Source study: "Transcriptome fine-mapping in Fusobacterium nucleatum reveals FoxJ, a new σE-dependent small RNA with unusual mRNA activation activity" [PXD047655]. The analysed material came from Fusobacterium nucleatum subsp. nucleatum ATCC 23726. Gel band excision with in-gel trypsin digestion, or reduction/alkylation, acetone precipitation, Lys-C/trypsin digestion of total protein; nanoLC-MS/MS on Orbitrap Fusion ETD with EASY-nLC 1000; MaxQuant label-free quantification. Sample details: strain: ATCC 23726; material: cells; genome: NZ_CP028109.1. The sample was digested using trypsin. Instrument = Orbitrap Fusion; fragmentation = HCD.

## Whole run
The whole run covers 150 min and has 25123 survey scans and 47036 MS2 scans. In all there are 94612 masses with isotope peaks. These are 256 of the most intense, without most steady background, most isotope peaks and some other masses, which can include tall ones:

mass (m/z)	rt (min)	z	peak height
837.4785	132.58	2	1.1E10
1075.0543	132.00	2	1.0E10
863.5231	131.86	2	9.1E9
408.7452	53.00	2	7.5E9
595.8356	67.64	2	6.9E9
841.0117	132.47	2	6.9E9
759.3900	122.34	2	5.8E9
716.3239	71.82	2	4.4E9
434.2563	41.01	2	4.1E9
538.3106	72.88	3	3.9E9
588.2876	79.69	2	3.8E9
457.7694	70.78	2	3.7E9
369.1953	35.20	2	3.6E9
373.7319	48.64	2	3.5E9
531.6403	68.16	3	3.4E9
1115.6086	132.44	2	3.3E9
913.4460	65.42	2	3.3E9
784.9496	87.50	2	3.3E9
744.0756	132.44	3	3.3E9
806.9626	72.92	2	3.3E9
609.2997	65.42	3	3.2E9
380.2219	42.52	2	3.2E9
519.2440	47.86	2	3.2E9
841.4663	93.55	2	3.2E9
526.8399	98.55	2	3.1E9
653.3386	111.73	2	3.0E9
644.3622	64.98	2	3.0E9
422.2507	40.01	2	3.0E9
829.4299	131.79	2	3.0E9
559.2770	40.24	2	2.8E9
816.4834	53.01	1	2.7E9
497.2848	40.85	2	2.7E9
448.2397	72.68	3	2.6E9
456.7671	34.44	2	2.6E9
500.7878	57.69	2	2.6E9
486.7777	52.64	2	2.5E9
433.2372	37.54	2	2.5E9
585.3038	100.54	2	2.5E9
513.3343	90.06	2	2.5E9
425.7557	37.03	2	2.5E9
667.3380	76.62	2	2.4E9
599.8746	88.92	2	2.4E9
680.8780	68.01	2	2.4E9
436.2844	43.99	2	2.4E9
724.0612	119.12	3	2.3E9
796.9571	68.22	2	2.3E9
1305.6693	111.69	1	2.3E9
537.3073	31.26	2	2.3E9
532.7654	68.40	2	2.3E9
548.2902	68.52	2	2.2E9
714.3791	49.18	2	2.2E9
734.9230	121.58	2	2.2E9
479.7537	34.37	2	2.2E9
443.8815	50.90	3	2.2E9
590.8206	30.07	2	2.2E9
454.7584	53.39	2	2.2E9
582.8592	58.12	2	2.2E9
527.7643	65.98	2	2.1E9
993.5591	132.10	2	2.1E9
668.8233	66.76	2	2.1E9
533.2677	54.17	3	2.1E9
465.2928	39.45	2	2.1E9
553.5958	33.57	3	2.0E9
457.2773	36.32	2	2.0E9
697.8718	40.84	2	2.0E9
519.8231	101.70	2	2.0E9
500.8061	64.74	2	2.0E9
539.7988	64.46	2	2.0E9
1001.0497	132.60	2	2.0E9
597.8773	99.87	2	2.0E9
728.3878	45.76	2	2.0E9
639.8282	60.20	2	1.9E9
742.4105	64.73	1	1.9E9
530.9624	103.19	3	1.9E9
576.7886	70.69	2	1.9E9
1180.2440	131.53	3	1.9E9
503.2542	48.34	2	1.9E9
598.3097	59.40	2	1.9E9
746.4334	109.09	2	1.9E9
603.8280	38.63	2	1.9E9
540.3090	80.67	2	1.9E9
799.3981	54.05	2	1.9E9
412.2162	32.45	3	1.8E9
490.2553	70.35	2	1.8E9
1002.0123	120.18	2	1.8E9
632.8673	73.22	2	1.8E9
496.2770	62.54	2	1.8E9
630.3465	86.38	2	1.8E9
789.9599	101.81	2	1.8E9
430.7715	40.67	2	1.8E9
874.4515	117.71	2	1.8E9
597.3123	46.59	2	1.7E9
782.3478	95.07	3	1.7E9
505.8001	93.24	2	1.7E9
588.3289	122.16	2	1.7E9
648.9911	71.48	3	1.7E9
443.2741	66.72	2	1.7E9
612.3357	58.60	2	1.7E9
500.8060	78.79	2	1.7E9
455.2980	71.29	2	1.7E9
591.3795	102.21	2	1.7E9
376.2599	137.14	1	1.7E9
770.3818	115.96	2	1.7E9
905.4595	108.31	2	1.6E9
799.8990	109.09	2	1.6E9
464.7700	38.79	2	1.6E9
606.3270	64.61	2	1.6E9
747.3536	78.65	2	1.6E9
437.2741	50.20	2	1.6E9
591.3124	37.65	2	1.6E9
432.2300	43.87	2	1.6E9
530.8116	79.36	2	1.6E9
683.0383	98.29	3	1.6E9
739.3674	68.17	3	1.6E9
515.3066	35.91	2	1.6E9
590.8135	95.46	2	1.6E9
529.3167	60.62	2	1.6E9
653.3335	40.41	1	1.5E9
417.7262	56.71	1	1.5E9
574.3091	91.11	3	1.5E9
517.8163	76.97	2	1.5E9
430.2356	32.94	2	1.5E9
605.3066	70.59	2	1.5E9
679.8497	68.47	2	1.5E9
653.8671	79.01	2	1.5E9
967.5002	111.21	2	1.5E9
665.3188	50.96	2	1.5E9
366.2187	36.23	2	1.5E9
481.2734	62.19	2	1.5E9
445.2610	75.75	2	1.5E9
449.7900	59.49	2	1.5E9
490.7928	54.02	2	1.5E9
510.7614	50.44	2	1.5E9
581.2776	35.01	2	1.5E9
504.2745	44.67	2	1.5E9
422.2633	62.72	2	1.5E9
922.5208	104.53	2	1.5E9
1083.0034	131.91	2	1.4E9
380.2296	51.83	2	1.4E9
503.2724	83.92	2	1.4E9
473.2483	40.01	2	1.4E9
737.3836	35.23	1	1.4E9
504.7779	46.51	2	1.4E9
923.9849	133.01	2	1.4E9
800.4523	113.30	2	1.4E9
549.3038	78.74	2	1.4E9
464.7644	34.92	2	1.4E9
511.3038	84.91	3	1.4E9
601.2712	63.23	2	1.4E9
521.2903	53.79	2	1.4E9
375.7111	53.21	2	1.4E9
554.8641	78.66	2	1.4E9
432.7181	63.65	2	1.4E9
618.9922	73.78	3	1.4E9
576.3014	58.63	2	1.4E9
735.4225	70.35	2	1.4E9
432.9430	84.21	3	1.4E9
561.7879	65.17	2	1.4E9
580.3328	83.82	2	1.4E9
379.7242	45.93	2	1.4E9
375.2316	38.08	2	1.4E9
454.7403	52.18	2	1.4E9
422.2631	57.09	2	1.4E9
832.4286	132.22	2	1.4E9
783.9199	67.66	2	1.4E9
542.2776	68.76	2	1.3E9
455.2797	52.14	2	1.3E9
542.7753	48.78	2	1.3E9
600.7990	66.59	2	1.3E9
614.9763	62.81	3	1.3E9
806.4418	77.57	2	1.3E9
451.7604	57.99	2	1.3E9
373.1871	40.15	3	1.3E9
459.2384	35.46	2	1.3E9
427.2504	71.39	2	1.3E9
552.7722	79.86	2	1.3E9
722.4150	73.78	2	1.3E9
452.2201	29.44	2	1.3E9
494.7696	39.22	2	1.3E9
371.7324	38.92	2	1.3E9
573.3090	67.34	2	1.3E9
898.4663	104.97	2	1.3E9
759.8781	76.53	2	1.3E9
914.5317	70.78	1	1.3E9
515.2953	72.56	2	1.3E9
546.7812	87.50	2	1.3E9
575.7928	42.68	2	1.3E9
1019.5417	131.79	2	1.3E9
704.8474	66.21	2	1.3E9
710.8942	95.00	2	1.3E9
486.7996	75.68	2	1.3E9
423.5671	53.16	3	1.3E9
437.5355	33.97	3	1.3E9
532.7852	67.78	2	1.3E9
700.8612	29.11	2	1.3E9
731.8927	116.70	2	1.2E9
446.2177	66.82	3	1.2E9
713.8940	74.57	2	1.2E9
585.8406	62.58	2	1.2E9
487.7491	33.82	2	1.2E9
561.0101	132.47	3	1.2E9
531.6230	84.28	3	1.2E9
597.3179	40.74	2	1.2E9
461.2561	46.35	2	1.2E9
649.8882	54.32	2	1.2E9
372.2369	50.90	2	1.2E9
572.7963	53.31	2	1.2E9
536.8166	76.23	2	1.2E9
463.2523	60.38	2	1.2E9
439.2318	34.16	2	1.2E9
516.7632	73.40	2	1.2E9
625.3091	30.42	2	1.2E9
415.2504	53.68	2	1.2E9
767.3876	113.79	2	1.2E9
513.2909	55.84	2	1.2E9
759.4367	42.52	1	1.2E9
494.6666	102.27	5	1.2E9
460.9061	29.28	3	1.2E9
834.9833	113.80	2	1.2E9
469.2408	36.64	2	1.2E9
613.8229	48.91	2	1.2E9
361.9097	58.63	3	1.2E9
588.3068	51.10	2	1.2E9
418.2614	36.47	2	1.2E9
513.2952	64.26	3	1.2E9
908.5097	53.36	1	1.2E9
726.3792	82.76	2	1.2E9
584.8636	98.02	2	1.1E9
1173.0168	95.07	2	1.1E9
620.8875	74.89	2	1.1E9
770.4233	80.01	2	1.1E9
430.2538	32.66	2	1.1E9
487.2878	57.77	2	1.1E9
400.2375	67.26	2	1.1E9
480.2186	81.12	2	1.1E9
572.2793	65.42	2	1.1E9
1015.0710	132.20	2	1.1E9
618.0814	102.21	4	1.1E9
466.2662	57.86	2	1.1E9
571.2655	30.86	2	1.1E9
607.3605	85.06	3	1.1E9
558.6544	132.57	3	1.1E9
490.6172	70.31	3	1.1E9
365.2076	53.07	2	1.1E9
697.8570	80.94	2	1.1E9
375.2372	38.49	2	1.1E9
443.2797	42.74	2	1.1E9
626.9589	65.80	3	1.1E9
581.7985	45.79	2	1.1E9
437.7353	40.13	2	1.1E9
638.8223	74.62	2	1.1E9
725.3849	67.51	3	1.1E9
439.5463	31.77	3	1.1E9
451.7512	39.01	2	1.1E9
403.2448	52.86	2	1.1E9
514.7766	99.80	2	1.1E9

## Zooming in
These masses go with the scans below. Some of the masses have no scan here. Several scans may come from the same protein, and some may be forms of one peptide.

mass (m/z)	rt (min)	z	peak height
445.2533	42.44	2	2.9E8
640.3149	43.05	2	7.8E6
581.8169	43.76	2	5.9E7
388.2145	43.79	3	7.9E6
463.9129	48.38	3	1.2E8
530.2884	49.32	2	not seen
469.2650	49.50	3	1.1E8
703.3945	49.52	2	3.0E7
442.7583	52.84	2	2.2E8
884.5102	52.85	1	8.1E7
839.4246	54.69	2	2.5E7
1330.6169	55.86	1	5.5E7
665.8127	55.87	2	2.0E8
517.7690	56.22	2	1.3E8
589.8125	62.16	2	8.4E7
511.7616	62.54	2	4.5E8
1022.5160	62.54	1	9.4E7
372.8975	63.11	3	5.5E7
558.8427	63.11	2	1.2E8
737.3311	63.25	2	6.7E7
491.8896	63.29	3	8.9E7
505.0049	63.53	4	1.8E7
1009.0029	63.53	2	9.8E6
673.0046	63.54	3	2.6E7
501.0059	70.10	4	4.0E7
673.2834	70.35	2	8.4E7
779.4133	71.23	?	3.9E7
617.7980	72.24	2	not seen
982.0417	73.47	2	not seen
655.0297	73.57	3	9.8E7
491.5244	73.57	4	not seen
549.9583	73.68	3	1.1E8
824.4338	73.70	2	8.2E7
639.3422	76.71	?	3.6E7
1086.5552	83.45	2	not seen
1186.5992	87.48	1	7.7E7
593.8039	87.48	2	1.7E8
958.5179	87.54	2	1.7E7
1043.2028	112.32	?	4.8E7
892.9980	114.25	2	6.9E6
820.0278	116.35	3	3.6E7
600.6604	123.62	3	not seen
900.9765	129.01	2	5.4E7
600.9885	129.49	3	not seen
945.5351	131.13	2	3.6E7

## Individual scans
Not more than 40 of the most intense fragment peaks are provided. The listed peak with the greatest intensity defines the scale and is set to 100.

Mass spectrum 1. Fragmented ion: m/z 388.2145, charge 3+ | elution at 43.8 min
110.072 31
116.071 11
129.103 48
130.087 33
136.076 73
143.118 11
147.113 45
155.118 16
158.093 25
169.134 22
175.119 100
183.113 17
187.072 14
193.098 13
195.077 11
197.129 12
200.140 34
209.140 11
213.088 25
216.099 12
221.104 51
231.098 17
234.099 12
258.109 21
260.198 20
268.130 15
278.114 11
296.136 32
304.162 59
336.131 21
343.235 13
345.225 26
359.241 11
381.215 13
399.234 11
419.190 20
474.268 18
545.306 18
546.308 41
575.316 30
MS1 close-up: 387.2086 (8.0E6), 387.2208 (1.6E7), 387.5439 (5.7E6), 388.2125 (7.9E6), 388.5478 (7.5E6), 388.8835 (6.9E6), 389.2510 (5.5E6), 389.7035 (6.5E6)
Proposed sequence: KTNMITEAVR, 90%
Identified fragments: 175.119 -> y1, 345.225 -> y3, 474.268 -> y4, 575.316 -> y5, 158.093 -> y1-NH3

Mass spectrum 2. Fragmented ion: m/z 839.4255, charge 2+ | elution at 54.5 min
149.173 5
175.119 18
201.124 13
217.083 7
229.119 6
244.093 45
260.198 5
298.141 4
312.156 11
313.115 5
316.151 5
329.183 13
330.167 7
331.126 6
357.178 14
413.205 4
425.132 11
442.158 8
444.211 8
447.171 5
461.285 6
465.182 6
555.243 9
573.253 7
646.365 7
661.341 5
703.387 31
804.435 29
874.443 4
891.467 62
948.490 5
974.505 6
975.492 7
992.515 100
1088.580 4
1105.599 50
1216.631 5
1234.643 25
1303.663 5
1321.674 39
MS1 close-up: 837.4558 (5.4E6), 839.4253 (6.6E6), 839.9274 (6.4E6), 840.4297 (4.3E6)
Proposed sequence: GADLSELTSTGGQSAKR, 50%; GADLSEITSTGGQSAKR, 50%
Identified fragments, assuming the first: 175.119 -> y1, 461.285 -> y4, 646.365 -> y6, 703.387 -> y7, 804.435 -> y8, 891.467 -> y9, 992.515 -> y10, 1105.599 -> y11, 1234.643 -> y12, 1321.674 -> y13, 661.341 -> y13^2+, 244.093 -> b3, 357.178 -> b4, 444.211 -> b5, 573.253 -> b6, 874.443 -> y9-NH3, 974.505 -> y10-H2O, 975.492 -> y10-NH3, 1088.580 -> y11-NH3, 1216.631 -> y12-H2O, 1303.663 -> y13-H2O, 555.243 -> b6-H2O, 329.183 -> a4, 201.124 -> internal-LS, 217.083 -> internal-SE, 229.119 -> internal-DL, 298.141 -> internal-DLS-H2O, 312.156 -> internal-LSE-H2O, 316.151 -> internal-DLS, 330.167 -> internal-LSE

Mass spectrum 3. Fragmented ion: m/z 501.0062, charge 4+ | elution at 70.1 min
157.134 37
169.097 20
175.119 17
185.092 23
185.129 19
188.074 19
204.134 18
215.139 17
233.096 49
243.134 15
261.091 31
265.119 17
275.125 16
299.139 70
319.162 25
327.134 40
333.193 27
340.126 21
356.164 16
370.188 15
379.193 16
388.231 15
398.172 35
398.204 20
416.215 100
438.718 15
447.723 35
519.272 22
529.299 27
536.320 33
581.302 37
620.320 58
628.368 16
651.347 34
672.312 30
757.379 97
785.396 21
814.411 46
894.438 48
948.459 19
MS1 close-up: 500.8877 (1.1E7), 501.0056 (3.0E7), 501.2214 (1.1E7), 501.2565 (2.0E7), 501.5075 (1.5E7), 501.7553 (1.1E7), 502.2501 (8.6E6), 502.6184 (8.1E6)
Proposed sequence: YYAIEISPAVHHTMGGVR, 99%
Identified fragments: 175.119 -> y1, 388.231 -> y4, 519.272 -> y5, 620.320 -> y6, 757.379 -> y7, 379.193 -> y7^2+, 894.438 -> y8, 447.723 -> y8^2+, 581.302 -> y11^2+, 327.134 -> b2, 398.172 -> b3, 370.188 -> y7-H2O^2+, 438.718 -> y8-H2O^2+, 299.139 -> a2, 157.134 -> internal-AI-CO, 169.097 -> internal-PA, 185.092 -> internal-SP, 185.129 -> internal-AI, 215.139 -> internal-IE-CO, 233.096 -> internal-TM, 243.134 -> internal-IE, 275.125 -> internal-HH

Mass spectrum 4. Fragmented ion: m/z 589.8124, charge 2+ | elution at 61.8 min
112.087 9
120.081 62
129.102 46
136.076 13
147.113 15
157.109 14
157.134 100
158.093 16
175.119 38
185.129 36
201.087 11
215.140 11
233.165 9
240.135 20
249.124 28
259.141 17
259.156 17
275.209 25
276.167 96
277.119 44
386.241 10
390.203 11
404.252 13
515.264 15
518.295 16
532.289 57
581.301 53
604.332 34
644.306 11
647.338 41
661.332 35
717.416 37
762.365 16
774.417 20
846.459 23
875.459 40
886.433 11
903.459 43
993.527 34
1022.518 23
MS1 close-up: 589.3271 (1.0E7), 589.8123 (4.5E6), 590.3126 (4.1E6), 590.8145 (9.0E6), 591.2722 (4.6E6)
Proposed sequence: RFIDELETR, 99%
Identified fragments: 175.119 -> y1, 276.167 -> y2, 518.295 -> y4, 647.338 -> y5, 762.365 -> y6, 1022.518 -> y8, 532.289 -> b4, 661.332 -> b5, 774.417 -> b6, 903.459 -> b7, 157.109 -> y1-H2O, 158.093 -> y1-NH3, 259.141 -> y2-NH3, 515.264 -> b4-NH3, 644.306 -> b5-NH3, 886.433 -> b7-NH3, 875.459 -> a7, 581.301 -> p-NH3^2+, 112.087 -> immonium R-NH3, 120.081 -> immonium F
Looks chimeric with: AIFEIAEEKK, charge 2, m/z 589.33; its peaks: 147.113 -> y1, 185.129 -> b2, 275.209 -> y2, 404.252 -> y3, 604.332 -> y5, 717.416 -> y6, 846.459 -> y7, 993.527 -> y8

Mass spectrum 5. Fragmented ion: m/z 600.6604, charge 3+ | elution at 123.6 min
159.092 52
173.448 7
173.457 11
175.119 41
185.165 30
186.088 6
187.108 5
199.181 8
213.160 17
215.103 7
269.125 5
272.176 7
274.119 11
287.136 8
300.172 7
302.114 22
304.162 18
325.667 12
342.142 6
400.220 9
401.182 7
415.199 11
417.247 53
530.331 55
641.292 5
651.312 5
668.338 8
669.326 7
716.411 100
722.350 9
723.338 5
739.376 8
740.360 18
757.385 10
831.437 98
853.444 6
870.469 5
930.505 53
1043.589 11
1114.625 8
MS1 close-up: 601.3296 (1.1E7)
Proposed sequence: VLANNSSAIVDWLIER, 99%
Identified fragments: 175.119 -> y1, 304.162 -> y2, 417.247 -> y3, 530.331 -> y4, 716.411 -> y5, 831.437 -> y6, 930.505 -> y7, 1043.589 -> y8, 1114.625 -> y9, 213.160 -> b2, 757.385 -> b8, 870.469 -> b9, 287.136 -> y2-NH3, 400.220 -> y3-NH3, 668.338 -> b7-H2O, 669.326 -> b7-NH3, 739.376 -> b8-H2O, 740.360 -> b8-NH3, 853.444 -> b9-NH3, 185.165 -> a2, 186.088 -> internal-AN, 187.108 -> internal-VD-CO, 215.103 -> internal-VD, 272.176 -> internal-WL-CO, 274.119 -> internal-DW-CO, 300.172 -> internal-WL, 302.114 -> internal-DW, 401.182 -> internal-VDW, 415.199 -> internal-DWL, 159.092 -> immonium W

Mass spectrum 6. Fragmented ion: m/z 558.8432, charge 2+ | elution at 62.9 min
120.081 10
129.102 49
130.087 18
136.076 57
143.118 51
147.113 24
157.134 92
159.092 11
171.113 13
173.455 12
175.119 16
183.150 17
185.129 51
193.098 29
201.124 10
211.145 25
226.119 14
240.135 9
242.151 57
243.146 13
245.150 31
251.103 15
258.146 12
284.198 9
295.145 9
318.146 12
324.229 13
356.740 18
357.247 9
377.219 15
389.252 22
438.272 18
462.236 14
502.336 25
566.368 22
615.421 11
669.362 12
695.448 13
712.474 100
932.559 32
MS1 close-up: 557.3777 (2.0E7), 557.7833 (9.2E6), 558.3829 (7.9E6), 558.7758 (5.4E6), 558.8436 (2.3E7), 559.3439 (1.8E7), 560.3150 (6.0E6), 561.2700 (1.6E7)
Proposed sequence: ALGYPLLNKK, 99%
Identified fragments: 147.113 -> y1, 389.252 -> y3, 502.336 -> y4, 615.421 -> y5, 712.474 -> y6, 356.740 -> y6^2+, 438.272 -> y7^2+, 932.559 -> y8, 185.129 -> b2, 242.151 -> b3, 129.102 -> y1-H2O, 130.087 -> y1-NH3, 695.448 -> y6-NH3, 157.134 -> a2, 143.118 -> internal-LG-CO, 171.113 -> internal-LG, 183.150 -> internal-PL-CO, 211.145 -> internal-PL, 243.146 -> internal-NK, 318.146 -> internal-GYP, 324.229 -> internal-PLL, 566.368 -> internal-PLLNK, 136.076 -> immonium Y

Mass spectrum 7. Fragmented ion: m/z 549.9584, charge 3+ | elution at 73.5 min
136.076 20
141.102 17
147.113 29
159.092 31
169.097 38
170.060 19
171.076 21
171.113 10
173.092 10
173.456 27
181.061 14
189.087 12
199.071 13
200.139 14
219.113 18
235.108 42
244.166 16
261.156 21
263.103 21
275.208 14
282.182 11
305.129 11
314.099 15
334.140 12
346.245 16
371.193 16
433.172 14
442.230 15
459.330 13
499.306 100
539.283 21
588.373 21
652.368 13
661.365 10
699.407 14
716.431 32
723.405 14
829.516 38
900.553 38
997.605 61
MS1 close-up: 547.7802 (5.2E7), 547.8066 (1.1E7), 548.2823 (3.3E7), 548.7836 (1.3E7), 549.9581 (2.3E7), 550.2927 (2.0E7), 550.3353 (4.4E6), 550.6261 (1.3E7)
Proposed sequence: ESDFATPAIQEIAKK, 99%
Identified fragments: 147.113 -> y1, 275.208 -> y2, 346.245 -> y3, 459.330 -> y4, 588.373 -> y5, 716.431 -> y6, 829.516 -> y7, 900.553 -> y8, 997.605 -> y9, 499.306 -> y9^2+, 699.407 -> y6-NH3, 199.071 -> b2-H2O, 314.099 -> b3-H2O, 189.087 -> a2, 141.102 -> internal-PA-CO, 169.097 -> internal-PA, 173.092 -> internal-AT, 200.139 -> internal-AK, 219.113 -> internal-FA, 235.108 -> internal-DF-CO, 263.103 -> internal-DF, 282.182 -> internal-PAI, 334.140 -> internal-DFA, 371.193 -> internal-IQE, 442.230 -> internal-AIQE, 539.283 -> internal-PAIQE, 652.368 -> internal-PAIQEI

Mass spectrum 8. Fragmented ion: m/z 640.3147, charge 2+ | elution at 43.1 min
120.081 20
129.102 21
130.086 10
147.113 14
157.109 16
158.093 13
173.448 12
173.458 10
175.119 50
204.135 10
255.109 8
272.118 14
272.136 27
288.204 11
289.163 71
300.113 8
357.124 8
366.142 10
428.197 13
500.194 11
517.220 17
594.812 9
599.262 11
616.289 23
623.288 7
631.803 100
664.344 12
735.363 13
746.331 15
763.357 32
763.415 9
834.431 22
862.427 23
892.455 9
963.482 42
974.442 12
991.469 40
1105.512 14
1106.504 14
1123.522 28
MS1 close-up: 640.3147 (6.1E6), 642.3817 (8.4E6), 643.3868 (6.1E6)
Proposed sequence: RC(+57.02)AEVFVENR, 99%
Identified fragments: 175.119 -> y1, 289.163 -> y2, 664.344 -> y5, 763.415 -> y6, 892.455 -> y7, 1123.522 -> y9, 517.220 -> b4, 616.289 -> b5, 763.357 -> b6, 862.427 -> b7, 991.469 -> b8, 1105.512 -> b9, 157.109 -> y1-H2O, 158.093 -> y1-NH3, 272.136 -> y2-NH3, 1106.504 -> y9-NH3, 300.113 -> b2-NH3, 500.194 -> b4-NH3, 599.262 -> b5-NH3, 746.331 -> b6-NH3, 974.442 -> b8-NH3, 735.363 -> a6, 834.431 -> a7, 631.803 -> p-NH3^2+, 120.081 -> immonium F

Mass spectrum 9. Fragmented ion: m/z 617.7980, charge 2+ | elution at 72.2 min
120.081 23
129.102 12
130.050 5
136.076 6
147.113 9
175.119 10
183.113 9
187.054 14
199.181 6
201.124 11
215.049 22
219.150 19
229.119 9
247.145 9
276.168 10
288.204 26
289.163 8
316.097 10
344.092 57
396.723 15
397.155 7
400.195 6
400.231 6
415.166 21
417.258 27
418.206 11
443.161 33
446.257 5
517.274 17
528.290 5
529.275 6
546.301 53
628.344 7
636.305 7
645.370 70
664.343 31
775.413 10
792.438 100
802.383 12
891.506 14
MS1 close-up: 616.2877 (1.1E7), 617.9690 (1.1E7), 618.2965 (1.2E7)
Proposed sequence: C(+39.99)AEVFVENRK, 75%; other, 25%
Identified fragments: 147.113 -> y1, 417.258 -> y3, 546.301 -> y4, 645.370 -> y5, 792.438 -> y6, 396.723 -> y6^2+, 891.506 -> y7, 446.257 -> y7^2+, 215.049 -> b2, 344.092 -> b3, 443.161 -> b4, 129.102 -> y1-H2O, 400.231 -> y3-NH3, 528.290 -> y4-H2O, 529.275 -> y4-NH3, 628.344 -> y5-NH3, 775.413 -> y6-NH3, 187.054 -> a2, 316.097 -> a3, 415.166 -> a4, 201.124 -> internal-EV-CO, 219.150 -> internal-VF-CO, 229.119 -> internal-EV, 247.145 -> internal-VF, 400.195 -> internal-ENR, 120.081 -> immonium F

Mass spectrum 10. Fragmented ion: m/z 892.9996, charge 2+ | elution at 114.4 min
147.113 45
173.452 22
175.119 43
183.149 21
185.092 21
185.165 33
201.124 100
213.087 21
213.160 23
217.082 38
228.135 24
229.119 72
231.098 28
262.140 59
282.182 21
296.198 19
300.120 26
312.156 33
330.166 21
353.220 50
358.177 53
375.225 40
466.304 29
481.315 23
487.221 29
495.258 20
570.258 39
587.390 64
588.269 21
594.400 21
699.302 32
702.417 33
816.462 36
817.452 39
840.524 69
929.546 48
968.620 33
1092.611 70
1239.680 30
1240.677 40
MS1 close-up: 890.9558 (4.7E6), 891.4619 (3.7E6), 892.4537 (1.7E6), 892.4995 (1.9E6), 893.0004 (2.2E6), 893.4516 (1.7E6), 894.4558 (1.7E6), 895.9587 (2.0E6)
Proposed sequence: no peptide assigned

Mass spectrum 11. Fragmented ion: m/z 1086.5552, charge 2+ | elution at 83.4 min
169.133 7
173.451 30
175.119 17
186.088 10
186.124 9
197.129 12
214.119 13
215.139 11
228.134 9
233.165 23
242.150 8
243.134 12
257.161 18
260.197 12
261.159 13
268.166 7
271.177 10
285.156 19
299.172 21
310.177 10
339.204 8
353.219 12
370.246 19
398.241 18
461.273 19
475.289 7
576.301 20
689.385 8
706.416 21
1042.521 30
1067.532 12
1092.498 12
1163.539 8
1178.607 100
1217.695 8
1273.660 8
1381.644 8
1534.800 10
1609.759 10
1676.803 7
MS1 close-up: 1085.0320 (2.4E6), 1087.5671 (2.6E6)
Proposed sequence: VGGALVDMN(+0.98)EIQTHPTVVYK, 70%; VGGALVDMNEIQ(+0.98)THPTVVYK, 10%; other, 20%
Identified fragments, assuming the first: 310.177 -> y2, 706.416 -> y6, 214.119 -> b3, 285.156 -> b4, 398.241 -> b5, 689.385 -> y6-NH3, 186.124 -> a3, 257.161 -> a4, 370.246 -> a5

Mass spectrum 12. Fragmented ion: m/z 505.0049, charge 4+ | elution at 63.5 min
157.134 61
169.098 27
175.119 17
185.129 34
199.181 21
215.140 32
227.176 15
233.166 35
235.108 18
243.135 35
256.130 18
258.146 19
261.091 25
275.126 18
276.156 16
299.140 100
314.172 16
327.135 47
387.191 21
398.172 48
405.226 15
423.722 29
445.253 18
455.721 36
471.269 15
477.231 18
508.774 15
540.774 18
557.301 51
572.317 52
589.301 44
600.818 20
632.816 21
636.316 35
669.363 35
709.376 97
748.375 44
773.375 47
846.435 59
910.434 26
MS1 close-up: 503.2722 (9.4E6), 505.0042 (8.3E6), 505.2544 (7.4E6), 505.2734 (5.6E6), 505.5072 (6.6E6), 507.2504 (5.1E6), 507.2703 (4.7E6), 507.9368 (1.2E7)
Relative to scan 3, the neutral mass is about 15.99 Da heavier. The peaks in common include that scan's b2, b3 and y1. Shifted by that mass, divided by the ion's charge: scan 3's y6 to 636.316, y7 to 773.375, y7^2+ to 387.191, y8 to 910.434, y8^2+ to 455.721.
Proposed sequence: YYAIEISPAVHHTM(+15.99)GGVR, 99%
Identified fragments: 175.119 -> y1, 636.316 -> y6, 773.375 -> y7, 387.191 -> y7^2+, 910.434 -> y8, 455.721 -> y8^2+, 540.774 -> y10^2+, 589.301 -> y11^2+, 632.816 -> y12^2+, 327.135 -> b2, 398.172 -> b3, 471.269 -> y5-CH4SO, 572.317 -> y6-CH4SO, 709.376 -> y7-CH4SO, 846.435 -> y8-CH4SO, 423.722 -> y8-CH4SO^2+, 508.774 -> y10-CH4SO^2+, 557.301 -> y11-CH4SO^2+, 600.818 -> y12-CH4SO^2+, 299.140 -> a2, 256.130 -> internal-SPA, 314.172 -> internal-AIE, 405.226 -> internal-PAVH

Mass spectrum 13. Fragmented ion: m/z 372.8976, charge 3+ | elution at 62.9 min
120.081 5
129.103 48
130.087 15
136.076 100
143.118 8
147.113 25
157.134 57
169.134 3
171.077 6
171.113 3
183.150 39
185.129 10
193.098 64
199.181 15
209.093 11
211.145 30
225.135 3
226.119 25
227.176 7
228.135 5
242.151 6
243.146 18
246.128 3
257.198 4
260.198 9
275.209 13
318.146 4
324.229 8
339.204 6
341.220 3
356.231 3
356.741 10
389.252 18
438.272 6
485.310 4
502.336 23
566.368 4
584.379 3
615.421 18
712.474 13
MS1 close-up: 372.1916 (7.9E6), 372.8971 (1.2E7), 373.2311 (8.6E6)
Same neutral mass as scan 6, in a different charge state and at about the same time. Shared peaks include that scan's b3, y1, y3, y4, y5, y6, y6^2+ and y7^2+.
Proposed sequence: ALGYPLLNKK, 99%
Identified fragments: 147.113 -> y1, 275.209 -> y2, 389.252 -> y3, 502.336 -> y4, 615.421 -> y5, 712.474 -> y6, 356.741 -> y6^2+, 438.272 -> y7^2+, 185.129 -> b2, 242.151 -> b3, 129.103 -> y1-H2O, 130.087 -> y1-NH3, 257.198 -> y2-H2O, 485.310 -> y4-NH3, 157.134 -> a2, 143.118 -> internal-LG-CO, 171.113 -> internal-LG, 183.150 -> internal-PL-CO, 199.181 -> internal-LL-CO, 211.145 -> internal-PL, 227.176 -> internal-LL, 228.135 -> internal-LN, 243.146 -> internal-NK, 318.146 -> internal-GYP, 324.229 -> internal-PLL, 341.220 -> internal-LLN, 356.231 -> internal-LNK, 566.368 -> internal-PLLNK, 136.076 -> immonium Y

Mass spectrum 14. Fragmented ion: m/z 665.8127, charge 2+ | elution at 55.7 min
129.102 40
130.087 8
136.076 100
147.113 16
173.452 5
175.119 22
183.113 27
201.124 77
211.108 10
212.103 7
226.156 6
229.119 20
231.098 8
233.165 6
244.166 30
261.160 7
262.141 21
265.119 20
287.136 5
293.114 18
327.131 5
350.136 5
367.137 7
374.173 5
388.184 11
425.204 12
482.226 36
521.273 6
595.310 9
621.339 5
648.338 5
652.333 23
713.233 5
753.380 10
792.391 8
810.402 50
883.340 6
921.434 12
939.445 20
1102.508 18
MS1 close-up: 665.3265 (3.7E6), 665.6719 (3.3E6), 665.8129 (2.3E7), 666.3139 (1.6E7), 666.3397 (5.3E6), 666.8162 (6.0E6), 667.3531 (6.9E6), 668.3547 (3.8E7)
Proposed sequence: EVYEGTGLGYDK, 99%
Identified fragments: 147.113 -> y1, 262.141 -> y2, 425.204 -> y3, 482.226 -> y4, 595.310 -> y5, 652.333 -> y6, 753.380 -> y7, 810.402 -> y8, 939.445 -> y9, 1102.508 -> y10, 229.119 -> b2, 129.102 -> y1-H2O, 130.087 -> y1-NH3, 792.391 -> y8-H2O, 921.434 -> y9-H2O, 211.108 -> b2-H2O, 374.173 -> b3-H2O, 201.124 -> a2, 265.119 -> internal-YE-CO, 293.114 -> internal-YE, 350.136 -> internal-YEG, 136.076 -> immonium Y

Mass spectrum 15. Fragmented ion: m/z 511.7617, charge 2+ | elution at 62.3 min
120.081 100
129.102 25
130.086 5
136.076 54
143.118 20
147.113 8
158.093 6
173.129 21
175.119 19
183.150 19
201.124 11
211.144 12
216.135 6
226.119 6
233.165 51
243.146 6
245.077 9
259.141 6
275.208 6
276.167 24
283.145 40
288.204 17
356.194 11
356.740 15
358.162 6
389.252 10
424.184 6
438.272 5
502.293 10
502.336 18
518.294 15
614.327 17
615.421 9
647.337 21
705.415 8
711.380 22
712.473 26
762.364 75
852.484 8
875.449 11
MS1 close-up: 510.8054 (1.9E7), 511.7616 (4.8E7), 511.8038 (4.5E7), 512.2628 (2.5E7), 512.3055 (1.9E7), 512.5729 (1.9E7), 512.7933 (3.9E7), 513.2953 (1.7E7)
Against scan 4, this peptide measures about 156.10 Da lighter. Shared peaks include that scan's y1, y2, y4, y5 and y6.
Proposed sequence: FIDELETR, 99%
Identified fragments: 175.119 -> y1, 276.167 -> y2, 518.294 -> y4, 647.337 -> y5, 762.364 -> y6, 875.449 -> y7, 158.093 -> y1-NH3, 259.141 -> y2-NH3, 233.165 -> a2, 245.077 -> internal-DE, 358.162 -> internal-IDE, 120.081 -> immonium F

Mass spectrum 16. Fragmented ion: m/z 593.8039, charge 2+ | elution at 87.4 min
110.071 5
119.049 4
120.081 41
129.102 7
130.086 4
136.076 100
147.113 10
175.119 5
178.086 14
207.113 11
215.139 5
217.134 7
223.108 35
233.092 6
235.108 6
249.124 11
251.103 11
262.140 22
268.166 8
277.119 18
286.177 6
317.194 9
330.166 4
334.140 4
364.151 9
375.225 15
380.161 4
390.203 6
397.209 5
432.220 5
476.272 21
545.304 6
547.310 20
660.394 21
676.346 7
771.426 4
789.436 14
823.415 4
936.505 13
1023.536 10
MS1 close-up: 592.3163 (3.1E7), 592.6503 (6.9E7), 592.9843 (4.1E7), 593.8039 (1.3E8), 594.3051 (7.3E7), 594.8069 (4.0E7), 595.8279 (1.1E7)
Proposed sequence: YSFELATLDK, 99%
Identified fragments: 147.113 -> y1, 262.140 -> y2, 375.225 -> y3, 476.272 -> y4, 547.310 -> y5, 660.394 -> y6, 789.436 -> y7, 936.505 -> y8, 1023.536 -> y9, 251.103 -> b2, 129.102 -> y1-H2O, 130.086 -> y1-NH3, 771.426 -> y7-H2O, 233.092 -> b2-H2O, 380.161 -> b3-H2O, 223.108 -> a2, 207.113 -> internal-SF-CO, 215.139 -> internal-TL, 235.108 -> internal-SF, 249.124 -> internal-FE-CO, 268.166 -> internal-LAT-H2O, 277.119 -> internal-FE, 286.177 -> internal-LAT, 330.166 -> internal-TLD, 364.151 -> internal-SFE, 390.203 -> internal-FEL, 120.081 -> immonium F, 136.076 -> immonium Y
Looks chimeric with: IAHKYEIPFMLDAAR, charge 3, m/z 592.32; its peaks: 175.119 -> y1, 317.194 -> y3, 432.220 -> y4, 545.304 -> y5, 676.346 -> y6, 823.415 -> y7

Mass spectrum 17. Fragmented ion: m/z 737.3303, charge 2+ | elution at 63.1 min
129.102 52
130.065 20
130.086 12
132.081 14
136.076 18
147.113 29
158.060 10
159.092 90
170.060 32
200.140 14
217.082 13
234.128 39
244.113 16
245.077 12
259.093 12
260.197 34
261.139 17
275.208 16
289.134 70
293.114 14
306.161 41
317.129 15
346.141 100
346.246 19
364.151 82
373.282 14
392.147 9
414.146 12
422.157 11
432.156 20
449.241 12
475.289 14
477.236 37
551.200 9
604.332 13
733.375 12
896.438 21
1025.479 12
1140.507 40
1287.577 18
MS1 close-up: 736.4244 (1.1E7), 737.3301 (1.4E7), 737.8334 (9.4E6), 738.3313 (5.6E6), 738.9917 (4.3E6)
Proposed sequence: WFDEYEEEAKK, 99%
Identified fragments: 147.113 -> y1, 275.208 -> y2, 346.246 -> y3, 475.289 -> y4, 604.332 -> y5, 733.375 -> y6, 896.438 -> y7, 1025.479 -> y8, 1140.507 -> y9, 1287.577 -> y10, 129.102 -> y1-H2O, 130.086 -> y1-NH3, 306.161 -> a2, 392.147 -> internal-FDE, 422.157 -> internal-EYE, 551.200 -> internal-EYEE, 136.076 -> immonium Y, 159.092 -> immonium W

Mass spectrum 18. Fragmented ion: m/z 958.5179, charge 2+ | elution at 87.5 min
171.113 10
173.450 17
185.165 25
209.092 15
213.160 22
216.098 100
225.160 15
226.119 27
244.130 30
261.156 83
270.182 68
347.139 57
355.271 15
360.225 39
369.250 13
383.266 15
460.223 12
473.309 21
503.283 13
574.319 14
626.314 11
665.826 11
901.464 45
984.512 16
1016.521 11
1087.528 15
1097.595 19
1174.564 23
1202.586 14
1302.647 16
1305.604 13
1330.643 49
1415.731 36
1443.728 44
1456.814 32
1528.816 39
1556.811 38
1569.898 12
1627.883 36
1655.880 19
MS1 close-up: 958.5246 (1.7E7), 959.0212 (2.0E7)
Proposed sequence: TNMITEAVRGEGAILVNK, 99%
Identified fragments: 261.156 -> y2, 360.225 -> y3, 473.309 -> y4, 1456.814 -> y14, 1569.898 -> y15, 216.098 -> b2, 347.139 -> b3, 460.223 -> b4, 1016.521 -> b9, 1202.586 -> b11, 1330.643 -> b13, 665.826 -> b13^2+, 1443.728 -> b14, 1556.811 -> b15, 1655.880 -> b16, 244.130 -> y2-NH3, 1302.647 -> a13, 1415.731 -> a14, 1528.816 -> a15, 1627.883 -> a16, 185.165 -> internal-LV-CO, 213.160 -> internal-LV
Looks chimeric with: LGVIVEMSGEPTEANLEK, charge 2, m/z 958.49; its peaks: 171.113 -> b2, 270.182 -> b3, 383.266 -> b4, 503.283 -> y4, 574.319 -> y5, 901.464 -> y8, 1087.528 -> y10, 1174.564 -> y11, 1305.604 -> y12

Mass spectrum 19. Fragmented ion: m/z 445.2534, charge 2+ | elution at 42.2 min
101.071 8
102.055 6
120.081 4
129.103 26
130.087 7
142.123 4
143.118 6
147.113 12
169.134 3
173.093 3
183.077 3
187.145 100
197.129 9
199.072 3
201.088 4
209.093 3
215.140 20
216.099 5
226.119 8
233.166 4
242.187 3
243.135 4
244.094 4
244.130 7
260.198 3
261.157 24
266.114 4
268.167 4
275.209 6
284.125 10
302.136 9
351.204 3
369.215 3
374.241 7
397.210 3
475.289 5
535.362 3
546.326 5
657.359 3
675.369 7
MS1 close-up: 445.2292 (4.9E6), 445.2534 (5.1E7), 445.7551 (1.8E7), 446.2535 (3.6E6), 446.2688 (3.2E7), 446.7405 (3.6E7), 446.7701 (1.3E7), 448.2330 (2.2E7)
Proposed sequence: TLEATLNK, 99%
Identified fragments: 147.113 -> y1, 261.157 -> y2, 374.241 -> y3, 475.289 -> y4, 546.326 -> y5, 675.369 -> y6, 215.140 -> b2, 129.103 -> y1-H2O, 130.087 -> y1-NH3, 244.130 -> y2-NH3, 657.359 -> y6-H2O, 197.129 -> b2-H2O, 397.210 -> b4-H2O, 187.145 -> a2, 173.093 -> internal-AT, 183.077 -> internal-EA-H2O, 201.088 -> internal-EA, 243.135 -> internal-LE, 284.125 -> internal-EAT-H2O, 302.136 -> internal-EAT, 102.055 -> immonium E

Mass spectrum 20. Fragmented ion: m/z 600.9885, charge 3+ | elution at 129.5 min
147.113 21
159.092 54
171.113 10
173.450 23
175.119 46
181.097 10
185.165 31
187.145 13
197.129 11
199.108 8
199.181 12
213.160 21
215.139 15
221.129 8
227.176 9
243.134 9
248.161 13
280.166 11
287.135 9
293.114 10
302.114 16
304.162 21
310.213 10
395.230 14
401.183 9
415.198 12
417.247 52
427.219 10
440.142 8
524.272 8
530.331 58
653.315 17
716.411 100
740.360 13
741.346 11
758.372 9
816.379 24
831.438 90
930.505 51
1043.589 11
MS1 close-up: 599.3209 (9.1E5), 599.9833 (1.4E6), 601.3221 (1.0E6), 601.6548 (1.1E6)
Proposed sequence: VLAN(+0.98)NSSAIVDWLIER, 50%; VLANN(+0.98)SSAIVDWLIER, 45%
Identified fragments, assuming the first: 175.119 -> y1, 304.162 -> y2, 417.247 -> y3, 530.331 -> y4, 716.411 -> y5, 831.438 -> y6, 930.505 -> y7, 1043.589 -> y8, 213.160 -> b2, 758.372 -> b8, 287.135 -> y2-NH3, 740.360 -> b8-H2O, 741.346 -> b8-NH3, 185.165 -> a2, 199.181 -> internal-LI-CO, 215.139 -> internal-IE-CO, 227.176 -> internal-LI, 243.134 -> internal-IE, 302.114 -> internal-DW, 401.183 -> internal-VDW, 415.198 -> internal-DWL, 159.092 -> immonium W

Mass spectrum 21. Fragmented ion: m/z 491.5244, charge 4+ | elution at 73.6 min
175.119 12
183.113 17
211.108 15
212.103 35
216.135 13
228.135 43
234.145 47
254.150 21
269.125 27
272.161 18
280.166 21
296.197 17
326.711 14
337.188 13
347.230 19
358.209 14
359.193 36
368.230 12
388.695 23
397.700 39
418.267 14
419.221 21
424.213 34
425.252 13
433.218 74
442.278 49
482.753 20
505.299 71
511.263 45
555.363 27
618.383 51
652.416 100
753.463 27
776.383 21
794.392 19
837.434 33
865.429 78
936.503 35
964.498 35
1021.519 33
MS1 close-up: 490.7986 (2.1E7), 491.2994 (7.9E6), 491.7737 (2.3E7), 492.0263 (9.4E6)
Proposed sequence: THRPTGGSAVGPNIISALSK, 90%
Identified fragments: 234.145 -> y2, 347.230 -> y3, 418.267 -> y4, 505.299 -> y5, 618.383 -> y6, 794.392 -> b8, 397.700 -> b8^2+, 865.429 -> b9, 433.218 -> b9^2+, 964.498 -> b10, 482.753 -> b10^2+, 1021.519 -> b11, 511.263 -> b11^2+, 216.135 -> y2-H2O, 776.383 -> b8-H2O, 388.695 -> b8-H2O^2+, 424.213 -> b9-H2O^2+, 837.434 -> a9, 936.503 -> a10, 212.103 -> internal-PN, 228.135 -> internal-NI, 254.150 -> internal-VGP, 269.125 -> internal-GPN, 272.161 -> internal-ISA, 359.193 -> internal-SALS

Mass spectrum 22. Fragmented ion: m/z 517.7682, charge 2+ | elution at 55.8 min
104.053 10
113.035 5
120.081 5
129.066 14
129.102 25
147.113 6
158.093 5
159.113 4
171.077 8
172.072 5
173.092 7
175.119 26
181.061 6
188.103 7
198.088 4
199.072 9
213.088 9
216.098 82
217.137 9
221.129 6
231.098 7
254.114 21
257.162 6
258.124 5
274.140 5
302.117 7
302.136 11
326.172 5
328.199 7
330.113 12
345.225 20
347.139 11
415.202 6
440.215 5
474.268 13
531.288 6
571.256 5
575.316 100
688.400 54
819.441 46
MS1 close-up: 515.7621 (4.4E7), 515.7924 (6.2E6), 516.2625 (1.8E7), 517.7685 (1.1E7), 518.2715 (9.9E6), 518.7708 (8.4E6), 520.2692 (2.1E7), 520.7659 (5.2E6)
Against scan 1, the neutral mass is about 128.10 Da lighter. The peaks in common include scan 1's y1, y3, y4 and y5.
Proposed sequence: TNMITEAVR, 99%
Identified fragments: 175.119 -> y1, 345.225 -> y3, 474.268 -> y4, 575.316 -> y5, 688.400 -> y6, 819.441 -> y7, 216.098 -> b2, 347.139 -> b3, 158.093 -> y1-NH3, 257.162 -> y2-NH3, 328.199 -> y3-NH3, 198.088 -> b2-H2O, 199.072 -> b2-NH3, 330.113 -> b3-NH3, 188.103 -> a2, 213.088 -> internal-TE-H2O, 231.098 -> internal-TE, 302.136 -> internal-TEA, 104.053 -> immonium M

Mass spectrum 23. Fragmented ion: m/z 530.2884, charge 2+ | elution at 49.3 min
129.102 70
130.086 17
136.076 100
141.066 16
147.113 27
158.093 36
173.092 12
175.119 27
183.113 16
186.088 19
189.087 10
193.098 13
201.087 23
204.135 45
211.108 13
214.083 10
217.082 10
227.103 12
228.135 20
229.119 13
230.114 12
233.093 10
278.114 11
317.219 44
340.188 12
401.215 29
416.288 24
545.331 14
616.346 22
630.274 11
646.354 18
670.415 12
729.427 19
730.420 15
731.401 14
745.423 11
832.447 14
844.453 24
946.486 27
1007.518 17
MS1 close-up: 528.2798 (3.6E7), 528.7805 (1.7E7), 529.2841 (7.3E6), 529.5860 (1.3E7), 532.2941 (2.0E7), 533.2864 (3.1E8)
Proposed sequence: INTN(+0.98)AEVLGK, 95%
Identified fragments: 147.113 -> y1, 204.135 -> y2, 317.219 -> y3, 416.288 -> y4, 545.331 -> y5, 731.401 -> y7, 832.447 -> y8, 946.486 -> y9, 228.135 -> b2, 129.102 -> y1-H2O, 130.086 -> y1-NH3, 211.108 -> b2-NH3

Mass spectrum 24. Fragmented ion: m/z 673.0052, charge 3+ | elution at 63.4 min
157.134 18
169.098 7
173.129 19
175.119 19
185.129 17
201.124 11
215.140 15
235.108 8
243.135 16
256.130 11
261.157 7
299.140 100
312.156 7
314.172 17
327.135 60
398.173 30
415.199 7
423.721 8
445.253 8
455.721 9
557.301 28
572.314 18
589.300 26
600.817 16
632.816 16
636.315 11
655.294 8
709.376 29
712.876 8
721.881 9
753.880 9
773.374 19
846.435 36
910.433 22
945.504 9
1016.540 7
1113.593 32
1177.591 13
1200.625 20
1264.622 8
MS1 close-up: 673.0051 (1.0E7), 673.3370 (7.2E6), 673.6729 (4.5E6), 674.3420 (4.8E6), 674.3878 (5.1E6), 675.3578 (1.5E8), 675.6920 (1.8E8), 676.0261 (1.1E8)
The same neutral mass as scan 12, at another charge and at about the same time. The peaks in common include scan 12's b3, y1, y6, y7, y8, y8^2+, y11^2+ and y12^2+.
Proposed sequence: YYAIEISPAVHHTM(+15.99)GGVR, 99%
Identified fragments: 175.119 -> y1, 636.315 -> y6, 773.374 -> y7, 910.433 -> y8, 455.721 -> y8^2+, 1177.591 -> y11, 589.300 -> y11^2+, 1264.622 -> y12, 632.816 -> y12^2+, 753.880 -> y14^2+, 327.135 -> b2, 398.173 -> b3, 572.314 -> y6-CH4SO, 709.376 -> y7-CH4SO, 846.435 -> y8-CH4SO, 423.721 -> y8-CH4SO^2+, 945.504 -> y9-CH4SO, 1016.540 -> y10-CH4SO, 1113.593 -> y11-CH4SO, 557.301 -> y11-CH4SO^2+, 1200.625 -> y12-CH4SO, 600.817 -> y12-CH4SO^2+, 721.881 -> y14-CH4SO^2+, 299.140 -> a2, 157.134 -> internal-AI-CO, 169.098 -> internal-PA, 173.129 -> internal-IS-CO, 185.129 -> internal-AI, 201.124 -> internal-IS, 215.140 -> internal-IE-CO, 235.108 -> internal-YA, 243.135 -> internal-IE, 256.130 -> internal-SPA, 314.172 -> internal-AIE

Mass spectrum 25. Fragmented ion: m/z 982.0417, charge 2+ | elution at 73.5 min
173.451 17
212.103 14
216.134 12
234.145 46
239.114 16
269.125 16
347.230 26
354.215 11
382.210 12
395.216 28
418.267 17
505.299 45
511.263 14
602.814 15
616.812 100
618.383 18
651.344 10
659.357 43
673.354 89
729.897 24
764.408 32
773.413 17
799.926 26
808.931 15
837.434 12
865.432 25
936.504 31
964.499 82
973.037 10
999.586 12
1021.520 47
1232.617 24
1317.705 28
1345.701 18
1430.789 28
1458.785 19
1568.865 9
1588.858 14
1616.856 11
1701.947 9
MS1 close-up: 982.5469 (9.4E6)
Same neutral mass as scan 21, in a different charge state and at about the same time. The peaks in common include that scan's b10, b11, b11^2+, y2, y3, y4, y5 and y6.
Proposed sequence: THRPTGGSAVGPNIISALSK, 99%
Identified fragments: 234.145 -> y2, 347.230 -> y3, 418.267 -> y4, 505.299 -> y5, 618.383 -> y6, 999.586 -> y10, 1568.865 -> y17, 239.114 -> b2, 395.216 -> b3, 865.432 -> b9, 964.499 -> b10, 1021.520 -> b11, 511.263 -> b11^2+, 1232.617 -> b13, 616.812 -> b13^2+, 1345.701 -> b14, 673.354 -> b14^2+, 1458.785 -> b15, 729.897 -> b15^2+, 773.413 -> b16^2+, 1616.856 -> b17, 808.931 -> b17^2+, 216.134 -> y2-H2O, 764.408 -> b16-H2O^2+, 799.926 -> b17-H2O^2+, 837.434 -> a9, 936.504 -> a10, 1317.705 -> a14, 1430.789 -> a15, 1588.858 -> a17, 973.037 -> p-H2O^2+, 212.103 -> internal-PN, 269.125 -> internal-GPN, 382.210 -> internal-GPNI

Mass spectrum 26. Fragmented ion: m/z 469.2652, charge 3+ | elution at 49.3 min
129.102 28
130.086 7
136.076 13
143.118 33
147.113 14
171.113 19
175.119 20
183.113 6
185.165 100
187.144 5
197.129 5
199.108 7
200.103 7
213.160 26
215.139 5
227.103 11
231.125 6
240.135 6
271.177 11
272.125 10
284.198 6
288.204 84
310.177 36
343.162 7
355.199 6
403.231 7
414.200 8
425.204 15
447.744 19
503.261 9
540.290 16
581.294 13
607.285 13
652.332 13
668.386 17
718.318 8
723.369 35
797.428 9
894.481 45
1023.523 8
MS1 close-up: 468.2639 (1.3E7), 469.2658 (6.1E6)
Proposed sequence: VLGIEPEKHDIR, 99%
Identified fragments: 175.119 -> y1, 288.204 -> y2, 403.231 -> y3, 540.290 -> y4, 668.386 -> y5, 797.428 -> y6, 894.481 -> y7, 447.744 -> y7^2+, 1023.523 -> y8, 213.160 -> b2, 271.177 -> y2-NH3, 503.261 -> y8-H2O^2+, 185.165 -> a2, 143.118 -> internal-LG-CO, 171.113 -> internal-LG, 199.108 -> internal-EP-CO, 227.103 -> internal-EP, 355.199 -> internal-PEK, 607.285 -> internal-PEKHD
Looks chimeric with: LVAAGVDYK, charge 2, m/z 468.26; its peaks: 147.113 -> y1, 284.198 -> b3, 310.177 -> y2, 425.204 -> y3, 581.294 -> y5, 652.332 -> y6, 723.369 -> y7

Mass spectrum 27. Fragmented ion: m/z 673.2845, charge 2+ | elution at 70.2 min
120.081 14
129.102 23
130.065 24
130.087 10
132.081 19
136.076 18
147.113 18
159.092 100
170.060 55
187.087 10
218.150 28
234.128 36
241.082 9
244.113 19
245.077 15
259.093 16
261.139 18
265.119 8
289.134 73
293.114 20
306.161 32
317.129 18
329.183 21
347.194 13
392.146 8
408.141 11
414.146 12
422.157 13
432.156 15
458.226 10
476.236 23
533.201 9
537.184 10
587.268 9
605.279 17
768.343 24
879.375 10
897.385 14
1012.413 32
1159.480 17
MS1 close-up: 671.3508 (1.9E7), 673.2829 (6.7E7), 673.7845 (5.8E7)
Against scan 17, this peptide measures about 128.09 Da lighter. Recurring here: that scan's y1. Moved by the same mass: scan 17's y3 to 218.150 (y2 here), y4 to 347.194 (y3 here), y5 to 476.236 (y4 here), y6 to 605.279 (y5 here), y7 to 768.343 (y6 here).
Proposed sequence: WFDEYEEEAK, 99%
Identified fragments: 147.113 -> y1, 218.150 -> y2, 347.194 -> y3, 476.236 -> y4, 605.279 -> y5, 768.343 -> y6, 897.385 -> y7, 1012.413 -> y8, 1159.480 -> y9, 129.102 -> y1-H2O, 130.087 -> y1-NH3, 329.183 -> y3-H2O, 458.226 -> y4-H2O, 587.268 -> y5-H2O, 879.375 -> y7-H2O, 306.161 -> a2, 241.082 -> internal-EE-H2O, 245.077 -> internal-DE, 259.093 -> internal-EE, 265.119 -> internal-EY-CO, 293.114 -> internal-EY, 392.146 -> internal-FDE, 408.141 -> internal-DEY, 422.157 -> internal-EYE, 537.184 -> internal-DEYE, 120.081 -> immonium F, 136.076 -> immonium Y, 159.092 -> immonium W

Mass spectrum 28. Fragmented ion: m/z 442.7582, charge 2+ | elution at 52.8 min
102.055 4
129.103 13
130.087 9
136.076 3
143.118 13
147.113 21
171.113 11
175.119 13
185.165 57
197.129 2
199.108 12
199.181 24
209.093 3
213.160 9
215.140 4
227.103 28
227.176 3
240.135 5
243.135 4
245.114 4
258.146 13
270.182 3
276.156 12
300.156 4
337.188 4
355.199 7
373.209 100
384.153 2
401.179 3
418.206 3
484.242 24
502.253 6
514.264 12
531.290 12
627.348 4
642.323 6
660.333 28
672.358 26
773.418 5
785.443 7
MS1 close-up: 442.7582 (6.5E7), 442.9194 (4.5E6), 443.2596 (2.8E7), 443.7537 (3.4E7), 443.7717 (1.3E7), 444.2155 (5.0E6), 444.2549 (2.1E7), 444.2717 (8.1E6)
Compared with scan 26, the neutral mass is about 521.27 Da lighter. The peaks in common include that scan's b2. Shifted by that mass: scan 26's y5 to 147.113 (y1 here), y6 to 276.156 (y2 here), y7 to 373.209 (y3 here), y8 to 502.253 (y4 here).
Proposed sequence: VLGIEPEK, 99%
Identified fragments: 147.113 -> y1, 276.156 -> y2, 373.209 -> y3, 502.253 -> y4, 672.358 -> y6, 785.443 -> y7, 213.160 -> b2, 270.182 -> b3, 129.103 -> y1-H2O, 130.087 -> y1-NH3, 258.146 -> y2-H2O, 355.199 -> y3-H2O, 484.242 -> y4-H2O, 185.165 -> a2, 143.118 -> internal-LG-CO, 171.113 -> internal-LG, 199.108 -> internal-EP-CO, 209.093 -> internal-EP-H2O, 215.140 -> internal-IE-CO, 227.103 -> internal-EP, 243.135 -> internal-IE, 300.156 -> internal-GIE, 102.055 -> immonium E
Looks chimeric with: LIELQDR, charge 2, m/z 443.75; its peaks: 175.119 -> y1, 227.176 -> b2, 418.206 -> y3, 531.290 -> y4, 660.333 -> y5, 773.418 -> y6

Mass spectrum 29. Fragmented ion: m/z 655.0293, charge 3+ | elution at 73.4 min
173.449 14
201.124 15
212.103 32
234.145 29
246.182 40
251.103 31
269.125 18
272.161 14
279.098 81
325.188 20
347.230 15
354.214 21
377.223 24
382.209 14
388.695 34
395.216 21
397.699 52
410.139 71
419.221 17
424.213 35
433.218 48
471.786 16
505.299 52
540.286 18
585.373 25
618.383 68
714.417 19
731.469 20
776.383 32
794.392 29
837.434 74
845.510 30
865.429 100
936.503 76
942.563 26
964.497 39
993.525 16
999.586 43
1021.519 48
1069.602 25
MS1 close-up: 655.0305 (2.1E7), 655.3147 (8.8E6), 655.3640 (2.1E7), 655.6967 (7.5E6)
Same neutral mass as scan 21, in a different charge state and at about the same time. The peaks in common include that scan's b9, b9^2+, b10, b11, y2, y3, y5 and y6.
Proposed sequence: THRPTGGSAVGPNIISALSK, 99%
Identified fragments: 234.145 -> y2, 347.230 -> y3, 505.299 -> y5, 618.383 -> y6, 731.469 -> y7, 845.510 -> y8, 942.563 -> y9, 471.786 -> y9^2+, 999.586 -> y10, 395.216 -> b3, 794.392 -> b8, 397.699 -> b8^2+, 865.429 -> b9, 433.218 -> b9^2+, 964.497 -> b10, 1021.519 -> b11, 201.124 -> y4-NH3^2+, 776.383 -> b8-H2O, 388.695 -> b8-H2O^2+, 424.213 -> b9-H2O^2+, 837.434 -> a9, 936.503 -> a10, 993.525 -> a11, 212.103 -> internal-PN, 269.125 -> internal-GPN, 272.161 -> internal-ISA, 325.188 -> internal-PNI, 382.209 -> internal-GPNI

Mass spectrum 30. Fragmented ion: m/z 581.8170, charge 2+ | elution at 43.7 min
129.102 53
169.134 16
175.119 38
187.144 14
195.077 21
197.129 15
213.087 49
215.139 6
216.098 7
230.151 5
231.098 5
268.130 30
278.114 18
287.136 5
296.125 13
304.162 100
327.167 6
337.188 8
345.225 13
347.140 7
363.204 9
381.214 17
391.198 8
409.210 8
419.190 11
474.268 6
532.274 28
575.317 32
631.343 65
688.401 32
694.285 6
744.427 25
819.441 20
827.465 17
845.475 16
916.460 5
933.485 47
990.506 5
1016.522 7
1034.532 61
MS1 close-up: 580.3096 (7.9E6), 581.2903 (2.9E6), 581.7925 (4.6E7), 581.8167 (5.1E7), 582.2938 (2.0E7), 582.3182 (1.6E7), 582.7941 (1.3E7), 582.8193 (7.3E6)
Same neutral mass as scan 1, at another charge and at about the same time. The peaks in common include that scan's y1, y3, y4 and y5.
Proposed sequence: KTNMITEAVR, 99%
Identified fragments: 175.119 -> y1, 345.225 -> y3, 474.268 -> y4, 575.317 -> y5, 688.401 -> y6, 819.441 -> y7, 933.485 -> y8, 1034.532 -> y9, 230.151 -> b2, 916.460 -> y8-NH3, 1016.522 -> y9-H2O, 327.167 -> b3-NH3, 347.140 -> internal-TNM

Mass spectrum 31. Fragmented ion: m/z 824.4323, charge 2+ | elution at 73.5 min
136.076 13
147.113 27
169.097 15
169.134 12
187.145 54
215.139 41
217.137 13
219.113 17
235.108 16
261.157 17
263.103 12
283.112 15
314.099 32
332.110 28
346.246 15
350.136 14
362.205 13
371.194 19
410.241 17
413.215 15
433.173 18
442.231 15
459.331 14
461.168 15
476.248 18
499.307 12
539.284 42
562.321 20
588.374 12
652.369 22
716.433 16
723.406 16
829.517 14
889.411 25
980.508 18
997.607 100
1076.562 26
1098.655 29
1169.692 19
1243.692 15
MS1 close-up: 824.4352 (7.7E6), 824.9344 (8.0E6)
Same neutral mass as scan 7, at another charge and at about the same time. Recurring here: that scan's y1, y3, y4, y5, y6, y7, y9 and y9^2+.
Proposed sequence: ESDFATPAIQEIAKK, 99%
Identified fragments: 147.113 -> y1, 346.246 -> y3, 459.331 -> y4, 588.374 -> y5, 716.433 -> y6, 829.517 -> y7, 997.607 -> y9, 499.307 -> y9^2+, 1098.655 -> y10, 1169.692 -> y11, 332.110 -> b3, 314.099 -> b3-H2O, 461.168 -> b4-H2O, 350.136 -> internal-SDF, 371.194 -> internal-IQE, 410.241 -> internal-PAIQ, 442.231 -> internal-AIQE, 539.284 -> internal-PAIQE, 652.369 -> internal-PAIQEI

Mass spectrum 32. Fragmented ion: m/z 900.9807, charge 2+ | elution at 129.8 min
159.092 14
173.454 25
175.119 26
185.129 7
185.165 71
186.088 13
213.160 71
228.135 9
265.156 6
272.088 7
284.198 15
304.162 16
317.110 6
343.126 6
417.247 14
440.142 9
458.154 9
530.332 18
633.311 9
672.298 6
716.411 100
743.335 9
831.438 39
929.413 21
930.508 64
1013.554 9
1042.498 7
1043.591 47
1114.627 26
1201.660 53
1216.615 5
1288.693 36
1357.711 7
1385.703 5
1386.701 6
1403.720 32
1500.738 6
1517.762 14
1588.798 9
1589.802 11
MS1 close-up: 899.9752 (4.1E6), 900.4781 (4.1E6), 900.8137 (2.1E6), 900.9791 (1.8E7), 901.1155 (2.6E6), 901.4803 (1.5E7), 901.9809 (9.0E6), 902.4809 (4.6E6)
Relative to scan 5, the neutral mass is about 0.99 Da heavier. The peaks in common include that scan's y2, y3, y4, y5, y6, y7, y8 and y9.
Proposed sequence: VLANN(+0.98)SSAIVDWLIER, 98%
Identified fragments: 175.119 -> y1, 304.162 -> y2, 417.247 -> y3, 530.332 -> y4, 716.411 -> y5, 831.438 -> y6, 930.508 -> y7, 1043.591 -> y8, 1114.627 -> y9, 1201.660 -> y10, 1288.693 -> y11, 1403.720 -> y12, 1517.762 -> y13, 1588.798 -> y14, 213.160 -> b2, 284.198 -> b3, 1385.703 -> y12-H2O, 1386.701 -> y12-NH3, 1500.738 -> y13-NH3, 185.165 -> a2, 185.129 -> internal-LA, 186.088 -> internal-AN, 317.110 -> internal-NN(+0.98)S, 159.092 -> immonium W, 1589.802 -> y14 isotope

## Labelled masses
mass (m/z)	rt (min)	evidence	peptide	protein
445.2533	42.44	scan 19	TLEATLNK	Urocanate reductase (D5RE27)
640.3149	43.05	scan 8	RC(+57.02)AEVFVENR	glyQ
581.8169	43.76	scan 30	KTNMITEAVR	Urocanate reductase (D5RE27)
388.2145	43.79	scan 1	KTNMITEAVR	Urocanate reductase (D5RE27)
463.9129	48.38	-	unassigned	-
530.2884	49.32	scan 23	INTN(+0.98)AEVLGK	Urocanate reductase (D5RE27)
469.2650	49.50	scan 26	VLGIEPEKHDIR	glyQ
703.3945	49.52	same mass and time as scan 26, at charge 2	VLGIEPEKHDIR	glyQ
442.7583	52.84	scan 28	VLGIEPEK	glyQ
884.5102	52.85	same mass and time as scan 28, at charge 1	VLGIEPEK	glyQ
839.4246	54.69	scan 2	GADLSELTSTGGQSAKR (I or L uncertain)	Urocanate reductase (D5RE27)
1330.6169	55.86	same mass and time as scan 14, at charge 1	EVYEGTGLGYDK	Urocanate reductase (D5RE27)
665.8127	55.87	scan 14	EVYEGTGLGYDK	Urocanate reductase (D5RE27)
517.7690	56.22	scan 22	TNMITEAVR	Urocanate reductase (D5RE27)
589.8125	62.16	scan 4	RFIDELETR	Urocanate reductase (D5RE27)
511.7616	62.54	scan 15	FIDELETR	Urocanate reductase (D5RE27)
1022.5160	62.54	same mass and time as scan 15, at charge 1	FIDELETR	Urocanate reductase (D5RE27)
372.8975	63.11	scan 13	ALGYPLLNKK	glyQ
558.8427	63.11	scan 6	ALGYPLLNKK	glyQ
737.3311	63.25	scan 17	WFDEYEEEAKK	glyQ
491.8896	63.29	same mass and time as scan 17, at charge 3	WFDEYEEEAKK	glyQ
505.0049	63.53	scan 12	YYAIEISPAVHHTM(+15.99)GGVR	Urocanate reductase (D5RE27)
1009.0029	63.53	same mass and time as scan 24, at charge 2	YYAIEISPAVHHTM(+15.99)GGVR	Urocanate reductase (D5RE27)
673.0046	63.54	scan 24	YYAIEISPAVHHTM(+15.99)GGVR	Urocanate reductase (D5RE27)
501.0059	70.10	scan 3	YYAIEISPAVHHTMGGVR	Urocanate reductase (D5RE27)
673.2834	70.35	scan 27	WFDEYEEEAK	glyQ
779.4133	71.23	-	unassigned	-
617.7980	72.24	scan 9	C(+39.99)AEVFVENRK (uncertain)	glyQ, if the peptide is right
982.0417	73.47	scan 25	THRPTGGSAVGPNIISALSK	Urocanate reductase (D5RE27)
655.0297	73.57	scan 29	THRPTGGSAVGPNIISALSK	Urocanate reductase (D5RE27)
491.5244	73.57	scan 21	THRPTGGSAVGPNIISALSK	Urocanate reductase (D5RE27)
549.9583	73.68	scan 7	ESDFATPAIQEIAKK	Urocanate reductase (D5RE27)
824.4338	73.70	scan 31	ESDFATPAIQEIAKK	Urocanate reductase (D5RE27)
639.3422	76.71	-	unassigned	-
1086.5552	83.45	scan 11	VGGALVDMN(+0.98)EIQTHPTVVYK (site uncertain)	Urocanate reductase (D5RE27)
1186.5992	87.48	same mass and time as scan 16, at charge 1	YSFELATLDK	glyQ
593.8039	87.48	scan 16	YSFELATLDK	glyQ
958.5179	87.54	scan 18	TNMITEAVRGEGAILVNK	Urocanate reductase (D5RE27)
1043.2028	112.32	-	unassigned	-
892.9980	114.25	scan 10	unassigned	-
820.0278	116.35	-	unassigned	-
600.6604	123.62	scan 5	VLANNSSAIVDWLIER	Urocanate reductase (D5RE27)
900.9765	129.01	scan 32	VLANN(+0.98)SSAIVDWLIER	Urocanate reductase (D5RE27)
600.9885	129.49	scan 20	VLAN(+0.98)NSSAIVDWLIER (site uncertain)	Urocanate reductase (D5RE27)
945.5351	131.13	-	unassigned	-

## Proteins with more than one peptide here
- Scans 1, 2, 3, 4, 5, 7, 11, 12, 14, 15, 18, 19, 20, 21, 22, 23, 24, 25, 29, 30, 31 and 32: 14 peptides of Urocanate reductase (HMPREF0397_1462, D5RE27). These scans cover residues 31-42, 66-80, 218-270, 358-396, 400-408, 465-472 and 499-526 of its 577 residues.
- Scans 6, 8, 13, 16, 17, 26, 27 and 28: 7 peptides of Glycine--tRNA ligase alpha subunit (glyQ, Q8RH45). These scans cover residues 98-109, 199-208, 212-222, 270-279 and 281-290 of its 290 residues. Scan 9 may belong here too.